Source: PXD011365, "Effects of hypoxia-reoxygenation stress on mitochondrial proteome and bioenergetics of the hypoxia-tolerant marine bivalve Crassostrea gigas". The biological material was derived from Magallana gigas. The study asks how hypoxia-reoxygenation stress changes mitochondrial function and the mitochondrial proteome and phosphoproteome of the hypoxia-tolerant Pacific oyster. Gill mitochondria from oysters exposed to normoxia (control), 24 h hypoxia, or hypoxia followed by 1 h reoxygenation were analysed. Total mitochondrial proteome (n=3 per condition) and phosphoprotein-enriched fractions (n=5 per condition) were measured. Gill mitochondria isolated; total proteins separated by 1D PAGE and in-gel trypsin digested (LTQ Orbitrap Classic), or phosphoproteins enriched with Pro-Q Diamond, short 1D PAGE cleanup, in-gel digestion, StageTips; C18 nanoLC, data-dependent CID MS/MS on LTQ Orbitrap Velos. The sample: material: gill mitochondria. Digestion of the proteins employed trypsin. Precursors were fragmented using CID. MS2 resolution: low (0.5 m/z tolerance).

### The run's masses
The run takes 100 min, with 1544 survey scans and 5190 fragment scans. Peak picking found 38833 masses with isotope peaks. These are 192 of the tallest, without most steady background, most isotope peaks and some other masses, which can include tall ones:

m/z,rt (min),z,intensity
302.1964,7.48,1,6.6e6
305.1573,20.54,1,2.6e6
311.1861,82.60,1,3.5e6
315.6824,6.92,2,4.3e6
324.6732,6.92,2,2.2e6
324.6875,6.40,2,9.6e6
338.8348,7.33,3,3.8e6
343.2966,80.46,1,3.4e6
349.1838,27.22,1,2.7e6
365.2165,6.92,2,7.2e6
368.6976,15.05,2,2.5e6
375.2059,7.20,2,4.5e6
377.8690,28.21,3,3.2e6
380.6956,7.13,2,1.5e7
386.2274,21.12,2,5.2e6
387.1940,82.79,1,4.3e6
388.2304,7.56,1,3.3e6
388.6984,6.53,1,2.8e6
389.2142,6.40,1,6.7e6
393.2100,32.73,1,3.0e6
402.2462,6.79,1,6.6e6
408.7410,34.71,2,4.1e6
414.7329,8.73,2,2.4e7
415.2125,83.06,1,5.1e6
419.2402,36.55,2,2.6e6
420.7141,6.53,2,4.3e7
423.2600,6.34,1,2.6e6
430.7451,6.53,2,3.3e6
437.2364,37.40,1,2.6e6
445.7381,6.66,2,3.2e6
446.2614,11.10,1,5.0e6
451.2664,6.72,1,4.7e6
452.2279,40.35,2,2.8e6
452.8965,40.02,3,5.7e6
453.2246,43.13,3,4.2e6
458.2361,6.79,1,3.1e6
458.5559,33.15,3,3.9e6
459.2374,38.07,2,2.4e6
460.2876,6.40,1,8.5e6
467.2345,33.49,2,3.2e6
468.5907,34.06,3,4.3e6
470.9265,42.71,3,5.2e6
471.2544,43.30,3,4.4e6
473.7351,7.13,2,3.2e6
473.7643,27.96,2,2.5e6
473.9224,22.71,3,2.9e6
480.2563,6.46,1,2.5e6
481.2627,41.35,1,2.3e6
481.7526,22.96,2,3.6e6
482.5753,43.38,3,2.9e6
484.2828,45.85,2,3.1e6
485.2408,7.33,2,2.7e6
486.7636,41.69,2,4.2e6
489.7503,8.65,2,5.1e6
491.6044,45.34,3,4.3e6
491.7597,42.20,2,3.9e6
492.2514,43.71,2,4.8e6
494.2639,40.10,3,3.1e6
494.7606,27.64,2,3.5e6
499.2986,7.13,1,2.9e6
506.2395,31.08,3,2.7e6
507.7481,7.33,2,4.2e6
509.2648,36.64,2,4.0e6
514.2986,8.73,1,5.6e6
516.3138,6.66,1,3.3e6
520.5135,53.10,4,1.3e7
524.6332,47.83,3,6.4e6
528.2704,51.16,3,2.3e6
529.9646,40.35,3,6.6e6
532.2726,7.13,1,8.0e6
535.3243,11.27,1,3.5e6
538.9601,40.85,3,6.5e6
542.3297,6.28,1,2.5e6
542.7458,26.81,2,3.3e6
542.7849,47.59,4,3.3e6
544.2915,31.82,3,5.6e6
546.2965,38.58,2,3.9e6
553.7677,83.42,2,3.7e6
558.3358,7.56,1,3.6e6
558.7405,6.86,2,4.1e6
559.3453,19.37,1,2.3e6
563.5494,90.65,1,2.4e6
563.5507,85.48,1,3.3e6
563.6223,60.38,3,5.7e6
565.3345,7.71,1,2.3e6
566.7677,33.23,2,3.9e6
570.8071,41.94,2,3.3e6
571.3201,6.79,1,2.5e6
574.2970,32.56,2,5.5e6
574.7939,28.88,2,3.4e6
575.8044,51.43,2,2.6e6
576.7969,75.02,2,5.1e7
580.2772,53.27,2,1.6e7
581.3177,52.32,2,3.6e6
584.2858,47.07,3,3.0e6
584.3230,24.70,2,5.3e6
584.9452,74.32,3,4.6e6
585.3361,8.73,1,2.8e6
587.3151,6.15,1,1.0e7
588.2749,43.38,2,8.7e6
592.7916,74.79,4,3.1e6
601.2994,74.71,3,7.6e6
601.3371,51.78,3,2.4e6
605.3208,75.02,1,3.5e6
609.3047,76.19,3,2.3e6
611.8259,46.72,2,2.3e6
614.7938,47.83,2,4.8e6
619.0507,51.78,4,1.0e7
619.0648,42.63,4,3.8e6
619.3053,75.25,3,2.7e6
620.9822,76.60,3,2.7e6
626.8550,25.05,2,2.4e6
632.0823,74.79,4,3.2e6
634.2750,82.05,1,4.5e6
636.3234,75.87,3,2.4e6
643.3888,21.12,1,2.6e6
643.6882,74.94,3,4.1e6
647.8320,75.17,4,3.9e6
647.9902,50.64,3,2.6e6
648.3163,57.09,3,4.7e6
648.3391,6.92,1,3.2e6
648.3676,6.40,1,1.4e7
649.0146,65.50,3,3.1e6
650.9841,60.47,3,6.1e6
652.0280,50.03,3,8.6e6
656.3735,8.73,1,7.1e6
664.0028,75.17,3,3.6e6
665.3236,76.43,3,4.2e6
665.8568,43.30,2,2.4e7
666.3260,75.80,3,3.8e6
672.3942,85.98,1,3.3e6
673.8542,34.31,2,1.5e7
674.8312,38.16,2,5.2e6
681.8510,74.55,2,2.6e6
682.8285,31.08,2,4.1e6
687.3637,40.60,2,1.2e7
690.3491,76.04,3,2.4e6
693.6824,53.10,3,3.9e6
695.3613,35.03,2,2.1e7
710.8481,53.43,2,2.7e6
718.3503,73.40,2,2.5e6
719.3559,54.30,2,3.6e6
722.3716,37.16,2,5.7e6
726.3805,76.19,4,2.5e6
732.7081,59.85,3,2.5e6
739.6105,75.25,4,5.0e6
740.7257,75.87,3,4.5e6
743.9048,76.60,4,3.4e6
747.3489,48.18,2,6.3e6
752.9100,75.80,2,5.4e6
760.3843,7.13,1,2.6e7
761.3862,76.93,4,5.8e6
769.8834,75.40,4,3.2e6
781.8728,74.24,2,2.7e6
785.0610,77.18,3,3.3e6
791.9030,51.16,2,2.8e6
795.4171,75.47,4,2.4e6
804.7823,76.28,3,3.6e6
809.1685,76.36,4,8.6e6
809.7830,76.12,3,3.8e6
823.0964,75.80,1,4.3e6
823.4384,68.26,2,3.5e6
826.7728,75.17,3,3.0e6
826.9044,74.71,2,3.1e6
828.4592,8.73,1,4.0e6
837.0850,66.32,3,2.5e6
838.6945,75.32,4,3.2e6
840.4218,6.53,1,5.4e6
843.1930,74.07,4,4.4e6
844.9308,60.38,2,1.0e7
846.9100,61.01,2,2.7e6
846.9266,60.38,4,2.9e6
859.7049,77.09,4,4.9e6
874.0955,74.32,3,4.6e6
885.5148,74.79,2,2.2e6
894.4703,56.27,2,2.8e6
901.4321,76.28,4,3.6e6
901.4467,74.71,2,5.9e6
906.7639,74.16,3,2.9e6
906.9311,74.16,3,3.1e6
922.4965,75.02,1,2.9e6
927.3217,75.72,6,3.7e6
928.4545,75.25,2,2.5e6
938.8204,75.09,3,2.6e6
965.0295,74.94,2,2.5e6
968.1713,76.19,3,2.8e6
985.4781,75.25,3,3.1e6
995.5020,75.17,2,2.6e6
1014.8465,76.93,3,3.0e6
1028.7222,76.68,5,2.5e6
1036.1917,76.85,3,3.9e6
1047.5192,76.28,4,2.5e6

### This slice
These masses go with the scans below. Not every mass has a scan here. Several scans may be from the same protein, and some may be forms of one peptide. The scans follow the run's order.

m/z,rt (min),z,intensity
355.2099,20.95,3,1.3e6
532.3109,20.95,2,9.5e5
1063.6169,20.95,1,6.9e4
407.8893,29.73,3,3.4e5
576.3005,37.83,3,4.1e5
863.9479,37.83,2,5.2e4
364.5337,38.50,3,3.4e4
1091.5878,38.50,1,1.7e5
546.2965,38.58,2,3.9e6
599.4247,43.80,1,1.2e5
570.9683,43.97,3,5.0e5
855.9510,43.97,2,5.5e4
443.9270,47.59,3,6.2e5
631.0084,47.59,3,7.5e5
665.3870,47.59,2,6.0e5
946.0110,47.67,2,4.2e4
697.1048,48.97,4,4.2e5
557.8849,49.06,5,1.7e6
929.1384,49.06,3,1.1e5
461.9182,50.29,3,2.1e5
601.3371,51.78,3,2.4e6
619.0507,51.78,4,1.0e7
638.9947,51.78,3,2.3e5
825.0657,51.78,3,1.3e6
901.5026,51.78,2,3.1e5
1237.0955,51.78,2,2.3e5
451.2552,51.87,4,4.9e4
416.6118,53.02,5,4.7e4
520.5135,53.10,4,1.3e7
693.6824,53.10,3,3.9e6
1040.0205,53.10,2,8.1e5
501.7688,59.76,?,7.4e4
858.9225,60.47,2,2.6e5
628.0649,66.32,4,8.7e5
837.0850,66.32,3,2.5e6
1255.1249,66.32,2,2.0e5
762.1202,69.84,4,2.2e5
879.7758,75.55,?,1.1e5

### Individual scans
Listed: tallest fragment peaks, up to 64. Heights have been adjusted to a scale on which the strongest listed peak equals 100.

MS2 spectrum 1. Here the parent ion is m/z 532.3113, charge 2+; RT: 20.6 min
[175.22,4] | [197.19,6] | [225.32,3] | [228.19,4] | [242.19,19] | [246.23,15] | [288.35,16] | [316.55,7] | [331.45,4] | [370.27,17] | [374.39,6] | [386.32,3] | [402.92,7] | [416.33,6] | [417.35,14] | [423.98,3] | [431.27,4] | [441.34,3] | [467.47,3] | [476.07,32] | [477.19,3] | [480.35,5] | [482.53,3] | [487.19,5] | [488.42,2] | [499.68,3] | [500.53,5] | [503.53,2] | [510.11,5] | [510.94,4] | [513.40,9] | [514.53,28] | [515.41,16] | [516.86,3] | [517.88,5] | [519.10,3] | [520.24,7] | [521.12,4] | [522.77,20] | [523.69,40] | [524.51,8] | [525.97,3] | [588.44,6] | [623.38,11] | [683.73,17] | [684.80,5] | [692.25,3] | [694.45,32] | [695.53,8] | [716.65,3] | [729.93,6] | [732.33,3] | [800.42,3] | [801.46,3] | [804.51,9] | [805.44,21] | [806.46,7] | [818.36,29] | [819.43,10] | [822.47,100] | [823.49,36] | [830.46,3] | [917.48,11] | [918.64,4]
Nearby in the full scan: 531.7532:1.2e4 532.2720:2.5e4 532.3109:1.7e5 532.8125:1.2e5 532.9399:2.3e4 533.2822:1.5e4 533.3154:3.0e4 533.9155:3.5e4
Marked peaks:
246.23  y2 +VK
623.38  y5 +FTE
694.45  y6 +A
822.47  y7 +Q
476.07  y8^2 +K
242.19  b2 +LK
370.27  b3 +Q
441.34  b4 +A
588.44  b5 +F
818.36  b7 +TE
917.48  b8 +V
228.19  y2-H2O
804.51  y7-H2O
805.44  y7-NH3
225.32  b2-NH3
800.42  b7-H2O
523.69  precursor-H2O^2
695.53  y6 13C
806.46  y7-NH3 13C
819.43  b7 13C
823.49  y7 13C
918.64  b8 13C
Best match: LKQAFTEVK
Certainty: 0.99
From: ATP synthase subunit b (A0A8W8J0D1, Magallana gigas)

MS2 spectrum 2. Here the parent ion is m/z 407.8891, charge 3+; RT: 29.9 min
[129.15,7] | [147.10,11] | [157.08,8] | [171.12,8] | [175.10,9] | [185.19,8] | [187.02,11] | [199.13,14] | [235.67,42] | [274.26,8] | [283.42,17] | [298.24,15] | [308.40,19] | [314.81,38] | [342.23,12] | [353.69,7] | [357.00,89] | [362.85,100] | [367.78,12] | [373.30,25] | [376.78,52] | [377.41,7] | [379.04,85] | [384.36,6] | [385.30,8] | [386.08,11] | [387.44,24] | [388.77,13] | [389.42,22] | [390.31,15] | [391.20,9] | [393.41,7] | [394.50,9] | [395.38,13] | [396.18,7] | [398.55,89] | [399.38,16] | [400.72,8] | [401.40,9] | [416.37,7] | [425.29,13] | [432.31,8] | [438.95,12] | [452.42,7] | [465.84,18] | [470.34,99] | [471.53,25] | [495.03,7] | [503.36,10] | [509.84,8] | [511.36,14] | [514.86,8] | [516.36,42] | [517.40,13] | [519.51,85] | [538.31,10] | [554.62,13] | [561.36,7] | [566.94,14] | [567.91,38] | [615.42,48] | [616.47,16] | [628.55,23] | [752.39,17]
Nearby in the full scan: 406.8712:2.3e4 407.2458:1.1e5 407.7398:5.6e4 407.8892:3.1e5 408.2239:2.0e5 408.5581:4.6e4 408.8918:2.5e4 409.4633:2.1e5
Marked peaks:
147.10  y1 +K
373.30  y3 +PE
470.34  y4 +P
235.67  y4^2
519.51  y8^2
567.91  y9^2 +P
379.04  y9^3
185.19  b2 +SP
752.39  b6
376.78  b6^2
425.29  b7^2 +P
538.31  b9^2 +PE
129.15  y1-H2O
452.42  y4-H2O
416.37  b7-H2O^2
157.08  a2
471.53  y4 13C
Best match: SPYKLYPPEK
Certainty: 0.95
From: ATP synthase subunit b (A0A8W8J0D1, Magallana gigas)

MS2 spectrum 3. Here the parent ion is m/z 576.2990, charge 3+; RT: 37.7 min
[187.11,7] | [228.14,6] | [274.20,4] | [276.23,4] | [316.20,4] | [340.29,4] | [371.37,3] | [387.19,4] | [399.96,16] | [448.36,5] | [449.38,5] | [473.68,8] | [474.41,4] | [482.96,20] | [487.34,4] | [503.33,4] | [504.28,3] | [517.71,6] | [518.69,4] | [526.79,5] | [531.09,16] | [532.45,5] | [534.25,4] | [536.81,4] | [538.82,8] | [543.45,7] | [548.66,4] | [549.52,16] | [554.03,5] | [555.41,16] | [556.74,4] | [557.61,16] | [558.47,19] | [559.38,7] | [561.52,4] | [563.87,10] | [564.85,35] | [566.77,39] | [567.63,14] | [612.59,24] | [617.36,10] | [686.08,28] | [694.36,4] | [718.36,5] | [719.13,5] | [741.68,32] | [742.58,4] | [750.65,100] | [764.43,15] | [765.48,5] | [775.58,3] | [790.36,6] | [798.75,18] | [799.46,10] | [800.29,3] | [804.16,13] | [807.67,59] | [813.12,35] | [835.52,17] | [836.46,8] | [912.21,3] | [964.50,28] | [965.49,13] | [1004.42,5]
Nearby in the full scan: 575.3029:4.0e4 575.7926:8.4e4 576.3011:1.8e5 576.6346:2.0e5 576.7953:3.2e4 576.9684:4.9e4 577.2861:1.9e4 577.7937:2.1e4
Marked peaks:
741.68  y6
399.96  y7^2 +G
531.09  y9^2 +YV
612.59  y10^2 +Y
686.08  y11^2 +M[Oxidation]
750.65  y12^2 +E
807.67  y13^2 +N
538.82  y13^3
340.29  b3-NH3
487.34  b4-NH3
798.75  y7 or y13-H2O^2
742.58  y6 13C
Best match: LNEM[Oxidation]YYVGPIQQKK
Certainty: 0.99
From: ATP synthase subunit b (A0A8W8J0D1, Magallana gigas)

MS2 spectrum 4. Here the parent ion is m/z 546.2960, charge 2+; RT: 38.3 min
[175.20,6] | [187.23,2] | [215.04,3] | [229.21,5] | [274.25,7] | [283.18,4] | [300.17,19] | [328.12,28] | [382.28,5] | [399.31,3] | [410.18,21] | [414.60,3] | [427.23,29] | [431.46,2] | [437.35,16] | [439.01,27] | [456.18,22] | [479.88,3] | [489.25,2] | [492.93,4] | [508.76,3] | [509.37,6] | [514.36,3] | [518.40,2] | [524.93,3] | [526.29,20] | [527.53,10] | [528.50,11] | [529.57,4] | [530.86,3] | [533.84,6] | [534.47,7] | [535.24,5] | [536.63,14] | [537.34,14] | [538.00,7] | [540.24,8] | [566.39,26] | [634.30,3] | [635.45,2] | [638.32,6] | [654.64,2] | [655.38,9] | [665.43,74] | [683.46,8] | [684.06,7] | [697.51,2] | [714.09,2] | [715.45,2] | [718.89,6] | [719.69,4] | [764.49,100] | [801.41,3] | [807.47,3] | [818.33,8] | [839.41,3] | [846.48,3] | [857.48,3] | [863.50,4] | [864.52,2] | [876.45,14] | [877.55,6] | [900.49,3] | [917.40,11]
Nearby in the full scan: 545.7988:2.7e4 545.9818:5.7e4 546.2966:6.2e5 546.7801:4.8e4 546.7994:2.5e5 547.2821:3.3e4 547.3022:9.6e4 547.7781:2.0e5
Marked peaks:
175.20  y1 +R
274.25  y2 +V
437.35  y3 +Y
566.39  y4 +E
665.43  y5 +V
764.49  y6 +V
863.50  y7 +V
229.21  b3 +GGN
328.12  b4 +V
427.23  b5 +V
526.29  b6 +V
655.38  b7 +E
818.33  b8 +Y
917.40  b9 +V
846.48  y7-NH3
410.18  b5-NH3
638.32  b7-NH3
801.41  b8-NH3
900.49  b9-NH3
300.17  a4
537.34  precursor-H2O^2
864.52  y7 13C
Best match: GGNVVVEYVR
Certainty: 0.99
From: ATP synthase subunit b (A0A8W8J0D1, Magallana gigas)

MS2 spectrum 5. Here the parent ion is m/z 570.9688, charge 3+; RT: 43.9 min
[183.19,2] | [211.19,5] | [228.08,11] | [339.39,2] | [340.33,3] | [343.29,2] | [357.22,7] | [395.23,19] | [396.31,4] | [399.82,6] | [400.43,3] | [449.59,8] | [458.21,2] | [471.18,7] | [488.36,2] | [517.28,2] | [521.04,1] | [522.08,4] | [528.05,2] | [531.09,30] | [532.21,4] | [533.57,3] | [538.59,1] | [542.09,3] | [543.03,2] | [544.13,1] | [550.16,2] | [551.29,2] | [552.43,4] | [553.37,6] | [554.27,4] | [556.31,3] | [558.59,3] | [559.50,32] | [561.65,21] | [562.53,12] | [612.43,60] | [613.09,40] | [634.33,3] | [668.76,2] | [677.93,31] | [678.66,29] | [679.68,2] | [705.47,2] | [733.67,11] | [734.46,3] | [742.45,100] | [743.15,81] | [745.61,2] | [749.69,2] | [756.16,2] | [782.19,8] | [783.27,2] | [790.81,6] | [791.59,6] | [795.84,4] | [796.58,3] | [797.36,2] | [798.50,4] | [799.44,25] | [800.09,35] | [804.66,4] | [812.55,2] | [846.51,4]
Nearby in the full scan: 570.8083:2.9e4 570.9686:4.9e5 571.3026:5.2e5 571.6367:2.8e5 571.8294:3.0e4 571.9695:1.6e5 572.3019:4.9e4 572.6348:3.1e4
Compared with scan 3, this peptide measures about 15.99 Da lighter. The peaks in common include that scan's y7^2 and y10^2. Shifted by that mass, divided by the ion's charge: scan 3's y11^2 to 677.93, y12^2 to 742.45, y13^2 to 799.44.
Marked peaks:
798.50  y7
399.82  y7^2
612.43  y10^2 +YYV
677.93  y11^2 +M
742.45  y12^2 +E
799.44  y13^2 +N
228.08  b2 +LN
357.22  b3 +E
471.18  b4-NH3
531.09  y9^2 or y4
733.67  y12-H2O^2 or y12-NH3^2
Best match: LNEMYYVGPIQQKK
Certainty: 0.99
From: ATP synthase subunit b (A0A8W8J0D1, Magallana gigas)

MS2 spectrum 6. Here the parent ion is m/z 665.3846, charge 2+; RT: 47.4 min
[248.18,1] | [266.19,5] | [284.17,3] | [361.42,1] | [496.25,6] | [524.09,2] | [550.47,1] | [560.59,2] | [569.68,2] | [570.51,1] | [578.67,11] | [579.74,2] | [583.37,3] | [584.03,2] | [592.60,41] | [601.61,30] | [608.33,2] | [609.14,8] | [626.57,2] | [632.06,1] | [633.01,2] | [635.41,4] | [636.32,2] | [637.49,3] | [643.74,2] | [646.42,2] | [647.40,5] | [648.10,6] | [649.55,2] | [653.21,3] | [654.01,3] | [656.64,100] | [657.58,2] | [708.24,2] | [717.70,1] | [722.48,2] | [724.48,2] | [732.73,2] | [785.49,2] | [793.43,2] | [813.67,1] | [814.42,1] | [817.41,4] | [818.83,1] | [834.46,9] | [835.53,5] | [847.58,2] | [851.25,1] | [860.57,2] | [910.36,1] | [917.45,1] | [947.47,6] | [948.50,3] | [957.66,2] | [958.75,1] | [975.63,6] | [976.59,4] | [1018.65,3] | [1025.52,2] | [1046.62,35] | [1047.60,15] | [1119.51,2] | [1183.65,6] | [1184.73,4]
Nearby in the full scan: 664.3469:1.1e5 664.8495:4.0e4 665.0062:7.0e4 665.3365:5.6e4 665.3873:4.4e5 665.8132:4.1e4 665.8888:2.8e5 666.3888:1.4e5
Marked peaks:
284.17  y2 +HK
496.25  y4 +IV
975.63  y8
834.46  b8
947.47  b9 +I
1046.62  b10 +V
1183.65  b11 +H
592.60  b11^2
266.19  y2-H2O
860.57  y7-H2O
817.41  b8-NH3
1018.65  a10
656.64  precursor-H2O^2
835.53  b8 13C
948.50  b9 13C
976.59  y8 13C
1047.60  b10 13C
1184.73  b11 13C
Best match: PGTVPRPEIVHK
Certainty: 0.98
From: ATP synthase subunit b (A0A8W8J0D1, Magallana gigas)

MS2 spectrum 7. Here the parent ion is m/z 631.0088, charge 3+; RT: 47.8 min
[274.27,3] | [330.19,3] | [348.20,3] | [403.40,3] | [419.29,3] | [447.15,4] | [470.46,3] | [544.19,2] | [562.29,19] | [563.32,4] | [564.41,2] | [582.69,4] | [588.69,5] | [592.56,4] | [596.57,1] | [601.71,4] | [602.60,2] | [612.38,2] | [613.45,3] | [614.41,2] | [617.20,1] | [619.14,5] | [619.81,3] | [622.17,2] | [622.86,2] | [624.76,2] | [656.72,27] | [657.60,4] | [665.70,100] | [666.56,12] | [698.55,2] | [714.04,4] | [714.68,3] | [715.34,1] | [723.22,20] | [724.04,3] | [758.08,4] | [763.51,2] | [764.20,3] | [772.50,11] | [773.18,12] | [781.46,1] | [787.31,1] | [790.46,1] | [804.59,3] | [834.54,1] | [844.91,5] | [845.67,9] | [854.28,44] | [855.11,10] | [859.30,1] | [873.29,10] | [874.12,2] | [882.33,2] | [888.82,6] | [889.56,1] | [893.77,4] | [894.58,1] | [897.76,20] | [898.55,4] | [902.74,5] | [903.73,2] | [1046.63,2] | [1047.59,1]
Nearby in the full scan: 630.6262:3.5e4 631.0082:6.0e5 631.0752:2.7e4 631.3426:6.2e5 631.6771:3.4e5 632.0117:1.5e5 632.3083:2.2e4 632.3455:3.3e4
Marked peaks:
665.70  y12^2
723.22  y13^2 +D
772.50  y14^2 +V
854.28  y15^2 +Y
897.76  y16^2 +S
348.20  b3 +PSY
447.15  b4 +V
562.29  b5 +D
804.59  b15^2
873.29  b16^2 +H
656.72  y12-H2O^2 or y12-NH3^2
563.32  b5 13C
Best match: PSYVDPGTVPRPEIVHK
Certainty: 0.99
From: ATP synthase subunit b (A0A8W8J0D1, Magallana gigas)

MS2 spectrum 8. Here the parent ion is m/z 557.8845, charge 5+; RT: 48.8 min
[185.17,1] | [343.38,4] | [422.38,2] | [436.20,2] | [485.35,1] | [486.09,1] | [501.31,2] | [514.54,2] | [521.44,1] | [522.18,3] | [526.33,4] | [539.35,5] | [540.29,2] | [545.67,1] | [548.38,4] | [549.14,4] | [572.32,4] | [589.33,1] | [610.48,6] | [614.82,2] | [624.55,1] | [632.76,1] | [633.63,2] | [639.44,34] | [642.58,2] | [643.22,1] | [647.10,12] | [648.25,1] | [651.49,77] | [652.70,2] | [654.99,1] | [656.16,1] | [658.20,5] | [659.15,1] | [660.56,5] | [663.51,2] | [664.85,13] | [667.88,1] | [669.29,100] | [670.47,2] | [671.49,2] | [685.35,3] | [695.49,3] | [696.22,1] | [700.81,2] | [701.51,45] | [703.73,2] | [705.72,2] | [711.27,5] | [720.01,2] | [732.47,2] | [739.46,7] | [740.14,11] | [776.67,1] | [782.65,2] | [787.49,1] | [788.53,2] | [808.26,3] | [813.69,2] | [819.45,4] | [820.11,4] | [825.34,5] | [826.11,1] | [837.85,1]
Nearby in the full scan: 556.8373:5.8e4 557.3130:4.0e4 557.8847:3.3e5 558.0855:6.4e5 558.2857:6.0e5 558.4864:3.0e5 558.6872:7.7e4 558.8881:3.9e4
Marked peaks:
639.44  y16^3
701.51  y17^3 +W
685.35  b6
343.38  b6^2
647.10  b16^3
Best match: LAKQEDWSNVHYLTRPDLSQQEK
Certainty: 0.99
From: ATP synthase subunit b (A0A8W8J0D1, Magallana gigas)

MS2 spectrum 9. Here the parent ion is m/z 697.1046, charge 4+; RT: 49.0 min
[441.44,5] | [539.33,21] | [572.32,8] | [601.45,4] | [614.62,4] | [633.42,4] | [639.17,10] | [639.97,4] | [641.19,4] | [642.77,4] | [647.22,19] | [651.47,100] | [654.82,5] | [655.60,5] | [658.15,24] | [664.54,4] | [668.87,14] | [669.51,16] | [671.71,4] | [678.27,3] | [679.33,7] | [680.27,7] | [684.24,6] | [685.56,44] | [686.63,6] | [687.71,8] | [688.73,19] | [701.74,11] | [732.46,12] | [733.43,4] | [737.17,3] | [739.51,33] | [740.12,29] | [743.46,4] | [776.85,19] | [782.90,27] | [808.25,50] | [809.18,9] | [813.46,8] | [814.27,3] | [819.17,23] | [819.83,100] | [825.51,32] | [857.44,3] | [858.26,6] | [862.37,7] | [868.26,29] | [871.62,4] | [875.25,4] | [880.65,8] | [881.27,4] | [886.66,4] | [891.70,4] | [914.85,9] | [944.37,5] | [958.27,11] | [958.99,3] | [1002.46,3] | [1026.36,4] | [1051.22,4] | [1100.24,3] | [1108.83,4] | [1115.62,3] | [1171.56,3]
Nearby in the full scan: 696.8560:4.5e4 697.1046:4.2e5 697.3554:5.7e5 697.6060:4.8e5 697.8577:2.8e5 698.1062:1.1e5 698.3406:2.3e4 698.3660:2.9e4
Marked peaks:
732.46  y6
658.15  y11^2
739.51  y12^2 +Y
808.25  y13^2 +H
539.33  y13^3
572.32  y14^3 +V
914.85  y15^2 +N
958.27  y16^2 +S
639.17  y16^3
1051.22  y17^2 +W
1108.83  y18^2 +D
825.51  y20^3 +QE
868.26  y21^3 +K
441.44  b4
871.62  b7 +EDW
1171.56  b10 +SNV
654.82  b11^2 +H
647.22  b16^3
880.65  b22^3
685.56  b6 or b17^3
733.43  y6 13C
Best match: LAKQEDWSNVHYLTRPDLSQQEK
Certainty: 0.99
From: ATP synthase subunit b (A0A8W8J0D1, Magallana gigas)

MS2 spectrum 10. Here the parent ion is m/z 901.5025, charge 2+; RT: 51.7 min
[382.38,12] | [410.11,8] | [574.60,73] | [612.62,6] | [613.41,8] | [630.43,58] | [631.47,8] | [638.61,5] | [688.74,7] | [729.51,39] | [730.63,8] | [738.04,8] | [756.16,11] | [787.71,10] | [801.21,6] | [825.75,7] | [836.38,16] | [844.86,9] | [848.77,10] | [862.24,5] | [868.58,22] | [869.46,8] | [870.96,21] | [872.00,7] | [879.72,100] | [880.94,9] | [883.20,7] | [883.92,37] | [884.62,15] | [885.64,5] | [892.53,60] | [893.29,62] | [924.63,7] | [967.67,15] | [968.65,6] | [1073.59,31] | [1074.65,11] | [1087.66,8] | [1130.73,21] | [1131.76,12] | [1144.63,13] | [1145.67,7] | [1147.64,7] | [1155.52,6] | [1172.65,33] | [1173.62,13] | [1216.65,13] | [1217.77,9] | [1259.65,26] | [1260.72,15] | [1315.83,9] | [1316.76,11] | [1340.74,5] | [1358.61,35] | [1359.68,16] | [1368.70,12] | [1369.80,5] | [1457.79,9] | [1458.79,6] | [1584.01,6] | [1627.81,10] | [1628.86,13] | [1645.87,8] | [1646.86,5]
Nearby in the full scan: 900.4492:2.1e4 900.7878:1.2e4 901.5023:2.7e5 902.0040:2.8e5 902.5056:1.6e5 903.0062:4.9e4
Marked peaks:
630.43  y6
729.51  y7 +V
1147.64  y10 +YVR
574.60  y10^2
688.74  y12^2 +VE
738.04  y13^2 +V
787.71  y14^2 +V
844.86  y15^2 +N
1073.59  b10
1172.65  b11 +V
1368.70  b13 +PV
1627.81  b16 +GTT
613.41  y6-NH3
868.58  y8-NH3
967.67  y9-NH3
1130.73  y10-NH3
1259.65  y11-NH3
1457.79  y13-NH3
410.11  b5-NH3
801.21  b8-NH3
1155.52  b11-NH3
1144.63  a11
1340.74  a13
892.53  precursor-H2O^2
631.47  y6 13C
730.63  y7 13C
869.46  y8-NH3 13C
968.65  y9-NH3 13C
1074.65  b10 13C
1131.76  y10-NH3 13C
1173.62  b11 13C
1260.72  y11-NH3 13C
1369.80  b13 13C
1458.79  y13-NH3 13C
1628.86  b16 13C
Best match: GGNVVVEYVRVPVGTTR
Certainty: 0.99
From: ATP synthase subunit b (A0A8W8J0D1, Magallana gigas)

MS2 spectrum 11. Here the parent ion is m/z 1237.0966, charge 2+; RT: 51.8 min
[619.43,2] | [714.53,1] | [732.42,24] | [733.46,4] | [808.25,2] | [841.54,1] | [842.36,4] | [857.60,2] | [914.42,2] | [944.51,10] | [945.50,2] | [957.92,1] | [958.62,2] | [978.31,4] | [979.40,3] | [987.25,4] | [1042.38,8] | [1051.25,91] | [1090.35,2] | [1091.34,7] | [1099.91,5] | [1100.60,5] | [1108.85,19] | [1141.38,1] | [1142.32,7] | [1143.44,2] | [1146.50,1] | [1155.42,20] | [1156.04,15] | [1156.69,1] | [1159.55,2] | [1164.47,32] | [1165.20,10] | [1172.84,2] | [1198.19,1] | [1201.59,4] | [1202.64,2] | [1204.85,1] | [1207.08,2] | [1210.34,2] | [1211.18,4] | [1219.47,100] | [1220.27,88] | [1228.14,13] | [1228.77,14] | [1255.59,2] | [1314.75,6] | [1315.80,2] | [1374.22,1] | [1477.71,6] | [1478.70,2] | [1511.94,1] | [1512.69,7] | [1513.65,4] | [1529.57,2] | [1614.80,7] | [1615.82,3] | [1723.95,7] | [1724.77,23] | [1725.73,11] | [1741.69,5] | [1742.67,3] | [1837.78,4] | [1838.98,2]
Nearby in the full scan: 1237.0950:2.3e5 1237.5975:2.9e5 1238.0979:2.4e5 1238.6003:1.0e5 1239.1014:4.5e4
Relative to scan 9, this peptide measures about 312.21 Da lighter. The peaks in common include that scan's y6, y17^2 and y18^2.
Marked peaks:
619.43  y5
732.42  y6 +L
944.51  y8 +PD
1100.60  y9 +R
1201.59  y10 +T
1314.75  y11 +L
1477.71  y12 +Y
1614.80  y13 +H
1051.25  y17^2
1108.85  y18^2 +D
1159.55  b9
1741.69  b14
842.36  b7-NH3
978.31  b8-H2O
1255.59  b10-NH3
1512.69  b12-NH3
1723.95  b14-H2O
1724.77  b14-NH3
1837.78  b15-NH3
1164.47  b19^2 or y19-H2O^2
1228.14  precursor-H2O^2
733.46  y6 13C
945.50  y8 13C
1202.64  y10 13C
1315.80  y11 13C
1478.70  y12 13C
1513.65  b12-NH3 13C
1615.82  y13 13C
1725.73  b14-NH3 13C
1742.67  b14 13C
Best match: QEDWSNVHYLTRPDLSQQEK
Certainty: 0.99
From: ATP synthase subunit b (A0A8W8J0D1, Magallana gigas)

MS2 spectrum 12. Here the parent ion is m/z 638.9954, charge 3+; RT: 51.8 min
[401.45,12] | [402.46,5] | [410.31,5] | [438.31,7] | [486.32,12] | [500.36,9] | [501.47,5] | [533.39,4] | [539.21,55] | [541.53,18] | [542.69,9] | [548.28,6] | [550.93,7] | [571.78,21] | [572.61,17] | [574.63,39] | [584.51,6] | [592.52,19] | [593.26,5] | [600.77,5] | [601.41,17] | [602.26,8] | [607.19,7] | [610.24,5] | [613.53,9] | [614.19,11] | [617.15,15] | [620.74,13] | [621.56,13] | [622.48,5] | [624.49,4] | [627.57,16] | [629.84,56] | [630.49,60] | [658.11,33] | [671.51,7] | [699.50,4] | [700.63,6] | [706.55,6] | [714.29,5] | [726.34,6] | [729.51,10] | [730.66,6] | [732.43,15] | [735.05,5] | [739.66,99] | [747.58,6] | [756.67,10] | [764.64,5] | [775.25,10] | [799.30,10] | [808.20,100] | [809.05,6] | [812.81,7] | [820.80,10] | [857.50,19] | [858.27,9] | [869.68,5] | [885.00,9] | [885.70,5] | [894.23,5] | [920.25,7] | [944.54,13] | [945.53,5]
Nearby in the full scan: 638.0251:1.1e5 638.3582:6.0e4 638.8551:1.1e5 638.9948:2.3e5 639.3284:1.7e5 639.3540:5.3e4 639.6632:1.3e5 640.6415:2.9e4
Relative to scan 9, the neutral mass is about 870.42 Da lighter. Shared peaks include scan 9's y6, y11^2, y12^2, y13^2 and y13^3.
Marked peaks:
732.43  y6
944.54  y8 +PD
550.93  y9^2 +R
401.45  y10^3 +T
658.11  y11^2 +L
739.66  y12^2 +Y
808.20  y13^2 +H
539.21  y13^3
857.50  y14^2 +V
438.31  b4
486.32  b8^2
756.67  b13^2
820.80  b14^2 +Q
885.00  b15^2 +E
592.52  b10^2 or y10-H2O^2
601.41  b5 or y10^2
945.53  y8 13C
Best match: SNVHYLTRPDLSQQEK
Certainty: 0.99
From: ATP synthase subunit b (A0A8W8J0D1, Magallana gigas)

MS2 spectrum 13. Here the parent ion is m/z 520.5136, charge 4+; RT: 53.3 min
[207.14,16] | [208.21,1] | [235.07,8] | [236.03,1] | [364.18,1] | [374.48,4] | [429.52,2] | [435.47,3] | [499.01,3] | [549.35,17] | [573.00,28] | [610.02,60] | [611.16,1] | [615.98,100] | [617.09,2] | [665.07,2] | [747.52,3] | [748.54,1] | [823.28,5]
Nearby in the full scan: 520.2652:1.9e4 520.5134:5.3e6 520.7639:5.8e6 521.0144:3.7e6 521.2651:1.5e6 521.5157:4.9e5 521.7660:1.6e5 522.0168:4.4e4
Marked peaks:
747.52  y6
374.48  y6^2
823.28  y14^2
549.35  y14^3
573.00  y15^3 +A
615.98  y16^3 +E
235.07  b2 +SF
364.18  b3 +E
207.14  a2
748.54  y6 13C
Best match: SFEAPEDEKDIAPFDLKK
Certainty: 0.90
From: ATP synthase subunit b (A0A8W8J0D1, Magallana gigas)

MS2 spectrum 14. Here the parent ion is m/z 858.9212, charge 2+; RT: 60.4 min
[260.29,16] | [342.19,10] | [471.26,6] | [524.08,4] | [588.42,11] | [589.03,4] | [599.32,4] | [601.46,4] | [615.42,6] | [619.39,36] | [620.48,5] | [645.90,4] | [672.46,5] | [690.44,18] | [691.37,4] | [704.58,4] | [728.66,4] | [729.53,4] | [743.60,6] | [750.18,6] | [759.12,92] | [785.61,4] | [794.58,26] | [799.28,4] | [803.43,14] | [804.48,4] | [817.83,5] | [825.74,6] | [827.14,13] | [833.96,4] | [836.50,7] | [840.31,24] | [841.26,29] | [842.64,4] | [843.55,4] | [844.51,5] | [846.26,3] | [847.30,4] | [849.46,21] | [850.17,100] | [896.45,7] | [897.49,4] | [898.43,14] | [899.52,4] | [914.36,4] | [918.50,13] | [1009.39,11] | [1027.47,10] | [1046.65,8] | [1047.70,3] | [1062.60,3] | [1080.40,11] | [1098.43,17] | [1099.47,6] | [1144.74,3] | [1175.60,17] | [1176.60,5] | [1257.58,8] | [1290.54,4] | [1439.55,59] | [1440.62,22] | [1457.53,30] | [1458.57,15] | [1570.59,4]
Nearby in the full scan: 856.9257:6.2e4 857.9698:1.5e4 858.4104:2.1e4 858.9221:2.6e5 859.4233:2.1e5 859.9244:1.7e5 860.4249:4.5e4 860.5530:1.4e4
Marked peaks:
260.29  y2 +LK
619.39  y5 +PFD
690.44  y6 +A
803.43  y7 +I
918.50  y8 +D
1046.65  y9 +K
1175.60  y10 +E
588.42  y10^2
1290.54  y11 +D
645.90  y11^2
759.12  y13^2 +PE
794.58  y14^2 +A
799.28  b7
914.36  b8 +D
1027.47  b9 +I
1098.43  b10 +A
1457.53  b13 +PFD
1570.59  b14 +L
672.46  y6-H2O
896.45  b8-H2O
1009.39  b9-H2O
1080.40  b10-H2O
1439.55  b13-H2O
850.17  precursor-H2O^2
620.48  y5 13C
691.37  y6 13C
804.48  y7 13C
1047.70  y9 13C
1099.47  b10 13C
1176.60  y10 13C
1458.57  b13 13C
Best match: EAPEDEKDIAPFDLK
Certainty: 0.99
From: ATP synthase subunit b (A0A8W8J0D1, Magallana gigas)

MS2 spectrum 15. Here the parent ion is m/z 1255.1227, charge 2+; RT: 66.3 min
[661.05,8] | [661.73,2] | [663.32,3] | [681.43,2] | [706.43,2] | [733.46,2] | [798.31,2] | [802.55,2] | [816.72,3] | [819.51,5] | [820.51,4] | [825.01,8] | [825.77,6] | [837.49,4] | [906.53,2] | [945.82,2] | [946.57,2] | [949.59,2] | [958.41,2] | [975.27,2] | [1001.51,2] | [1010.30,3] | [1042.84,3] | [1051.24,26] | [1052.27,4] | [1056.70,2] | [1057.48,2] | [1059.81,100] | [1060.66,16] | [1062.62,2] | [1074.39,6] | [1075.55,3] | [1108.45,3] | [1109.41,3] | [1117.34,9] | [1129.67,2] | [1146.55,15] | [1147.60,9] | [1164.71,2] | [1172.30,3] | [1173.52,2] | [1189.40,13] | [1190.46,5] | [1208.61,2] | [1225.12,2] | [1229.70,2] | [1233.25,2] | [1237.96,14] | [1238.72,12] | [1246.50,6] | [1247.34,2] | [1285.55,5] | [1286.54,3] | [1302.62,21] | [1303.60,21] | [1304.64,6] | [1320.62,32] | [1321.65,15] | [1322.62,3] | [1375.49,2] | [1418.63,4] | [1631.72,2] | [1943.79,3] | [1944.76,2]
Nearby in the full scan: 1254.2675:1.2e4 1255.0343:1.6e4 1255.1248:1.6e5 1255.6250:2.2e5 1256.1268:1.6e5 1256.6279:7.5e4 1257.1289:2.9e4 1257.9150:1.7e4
Marked peaks:
837.49  y6
1320.62  y10
661.05  y10^2
825.01  y13^2 +NVD
1059.81  y17^2
1117.34  y18^2 +D
1074.39  b9
1302.62  b11 +DL
706.43  y5-NH3
1418.63  y11-NH3
958.41  b8-NH3
1285.55  b11-NH3
1075.55  b9 13C
1286.54  b11-NH3 13C
1303.60  b11 13C
1321.65  y10 13C
Best match: LYDVQIENVDLQLENNYRDR
Certainty: 0.99
From: ATP synthase subunit b (A0A8W8J0D1, Magallana gigas)

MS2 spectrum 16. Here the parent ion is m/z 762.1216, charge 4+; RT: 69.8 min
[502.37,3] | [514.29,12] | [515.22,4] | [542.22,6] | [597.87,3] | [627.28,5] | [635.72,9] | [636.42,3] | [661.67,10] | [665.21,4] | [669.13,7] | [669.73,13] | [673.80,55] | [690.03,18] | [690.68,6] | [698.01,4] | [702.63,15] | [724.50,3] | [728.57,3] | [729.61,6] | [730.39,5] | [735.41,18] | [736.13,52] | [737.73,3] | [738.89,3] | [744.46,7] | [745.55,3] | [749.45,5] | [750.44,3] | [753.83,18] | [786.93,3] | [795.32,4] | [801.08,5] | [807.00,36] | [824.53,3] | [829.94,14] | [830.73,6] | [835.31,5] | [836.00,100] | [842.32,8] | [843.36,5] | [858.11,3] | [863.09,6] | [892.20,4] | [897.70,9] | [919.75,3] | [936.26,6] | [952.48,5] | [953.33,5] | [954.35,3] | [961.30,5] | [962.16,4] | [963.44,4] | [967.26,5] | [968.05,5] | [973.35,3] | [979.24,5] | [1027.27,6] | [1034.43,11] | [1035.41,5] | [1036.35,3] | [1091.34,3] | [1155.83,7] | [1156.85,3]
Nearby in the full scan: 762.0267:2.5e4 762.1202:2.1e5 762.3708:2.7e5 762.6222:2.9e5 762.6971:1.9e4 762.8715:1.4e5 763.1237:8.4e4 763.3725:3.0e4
Marked peaks:
736.13  y5
661.67  y10^2
635.72  y15^3
1034.43  y16^2 +Y
690.03  y16^3
735.41  y17^3 +H
897.70  y21^3
542.22  b4
842.32  b7 +SNV
514.29  a4
843.36  b7 13C
Best match: [Gln->pyro-Glu]-QEDWSNVHYLTRPDLSQQEKQWFK
Certainty: 0.99
From: ATP synthase subunit b (A0A8W8J0D1, Magallana gigas)

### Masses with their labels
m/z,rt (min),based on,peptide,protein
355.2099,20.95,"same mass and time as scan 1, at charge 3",LKQAFTEVK,ATP synthase subunit b (A0A8W8J0D1)
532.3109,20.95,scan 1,LKQAFTEVK,ATP synthase subunit b (A0A8W8J0D1)
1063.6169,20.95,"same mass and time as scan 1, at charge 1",LKQAFTEVK,ATP synthase subunit b (A0A8W8J0D1)
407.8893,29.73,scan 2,SPYKLYPPEK,ATP synthase subunit b (A0A8W8J0D1)
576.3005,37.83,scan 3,LNEM[Oxidation]YYVGPIQQKK,ATP synthase subunit b (A0A8W8J0D1)
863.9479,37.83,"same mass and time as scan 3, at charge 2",LNEM[Oxidation]YYVGPIQQKK,ATP synthase subunit b (A0A8W8J0D1)
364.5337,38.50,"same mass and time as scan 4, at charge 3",GGNVVVEYVR,ATP synthase subunit b (A0A8W8J0D1)
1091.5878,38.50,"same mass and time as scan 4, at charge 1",GGNVVVEYVR,ATP synthase subunit b (A0A8W8J0D1)
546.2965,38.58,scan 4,GGNVVVEYVR,ATP synthase subunit b (A0A8W8J0D1)
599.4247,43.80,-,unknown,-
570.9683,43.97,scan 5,LNEMYYVGPIQQKK,ATP synthase subunit b (A0A8W8J0D1)
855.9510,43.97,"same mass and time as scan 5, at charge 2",LNEMYYVGPIQQKK,ATP synthase subunit b (A0A8W8J0D1)
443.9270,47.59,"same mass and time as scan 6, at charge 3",PGTVPRPEIVHK,ATP synthase subunit b (A0A8W8J0D1)
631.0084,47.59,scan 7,PSYVDPGTVPRPEIVHK,ATP synthase subunit b (A0A8W8J0D1)
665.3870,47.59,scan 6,PGTVPRPEIVHK,ATP synthase subunit b (A0A8W8J0D1)
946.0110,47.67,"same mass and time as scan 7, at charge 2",PSYVDPGTVPRPEIVHK,ATP synthase subunit b (A0A8W8J0D1)
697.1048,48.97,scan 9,LAKQEDWSNVHYLTRPDLSQQEK,ATP synthase subunit b (A0A8W8J0D1)
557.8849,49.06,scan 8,LAKQEDWSNVHYLTRPDLSQQEK,ATP synthase subunit b (A0A8W8J0D1)
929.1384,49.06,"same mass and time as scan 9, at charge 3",LAKQEDWSNVHYLTRPDLSQQEK,ATP synthase subunit b (A0A8W8J0D1)
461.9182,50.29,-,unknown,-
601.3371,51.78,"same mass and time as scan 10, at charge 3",GGNVVVEYVRVPVGTTR,ATP synthase subunit b (A0A8W8J0D1)
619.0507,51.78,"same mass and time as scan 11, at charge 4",QEDWSNVHYLTRPDLSQQEK,ATP synthase subunit b (A0A8W8J0D1)
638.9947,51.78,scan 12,SNVHYLTRPDLSQQEK,ATP synthase subunit b (A0A8W8J0D1)
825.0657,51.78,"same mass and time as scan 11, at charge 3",QEDWSNVHYLTRPDLSQQEK,ATP synthase subunit b (A0A8W8J0D1)
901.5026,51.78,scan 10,GGNVVVEYVRVPVGTTR,ATP synthase subunit b (A0A8W8J0D1)
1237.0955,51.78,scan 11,QEDWSNVHYLTRPDLSQQEK,ATP synthase subunit b (A0A8W8J0D1)
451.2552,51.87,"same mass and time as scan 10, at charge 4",GGNVVVEYVRVPVGTTR,ATP synthase subunit b (A0A8W8J0D1)
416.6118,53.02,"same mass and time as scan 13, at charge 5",SFEAPEDEKDIAPFDLKK,ATP synthase subunit b (A0A8W8J0D1)
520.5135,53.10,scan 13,SFEAPEDEKDIAPFDLKK,ATP synthase subunit b (A0A8W8J0D1)
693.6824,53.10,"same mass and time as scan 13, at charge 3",SFEAPEDEKDIAPFDLKK,ATP synthase subunit b (A0A8W8J0D1)
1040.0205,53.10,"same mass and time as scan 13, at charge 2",SFEAPEDEKDIAPFDLKK,ATP synthase subunit b (A0A8W8J0D1)
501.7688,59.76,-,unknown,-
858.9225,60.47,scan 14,EAPEDEKDIAPFDLK,ATP synthase subunit b (A0A8W8J0D1)
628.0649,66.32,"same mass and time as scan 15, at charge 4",LYDVQIENVDLQLENNYRDR,ATP synthase subunit b (A0A8W8J0D1)
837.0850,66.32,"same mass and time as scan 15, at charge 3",LYDVQIENVDLQLENNYRDR,ATP synthase subunit b (A0A8W8J0D1)
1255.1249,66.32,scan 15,LYDVQIENVDLQLENNYRDR,ATP synthase subunit b (A0A8W8J0D1)
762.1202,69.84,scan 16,[Gln->pyro-Glu]-QEDWSNVHYLTRPDLSQQEKQWFK,ATP synthase subunit b (A0A8W8J0D1)
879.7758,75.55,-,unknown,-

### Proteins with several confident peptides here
- Scans 1, 2, 3, 4, 5, 6, 7, 8, 9, 10, 11, 12, 13, 14, 15 and 16: 14 peptides of ATP synthase subunit b (A0A8W8J0D1, Magallana gigas). These scans cover residues 69-95, 100-109, 115-131, 138-155, 175-191, 266-279 and 302-330 of its 388 residues.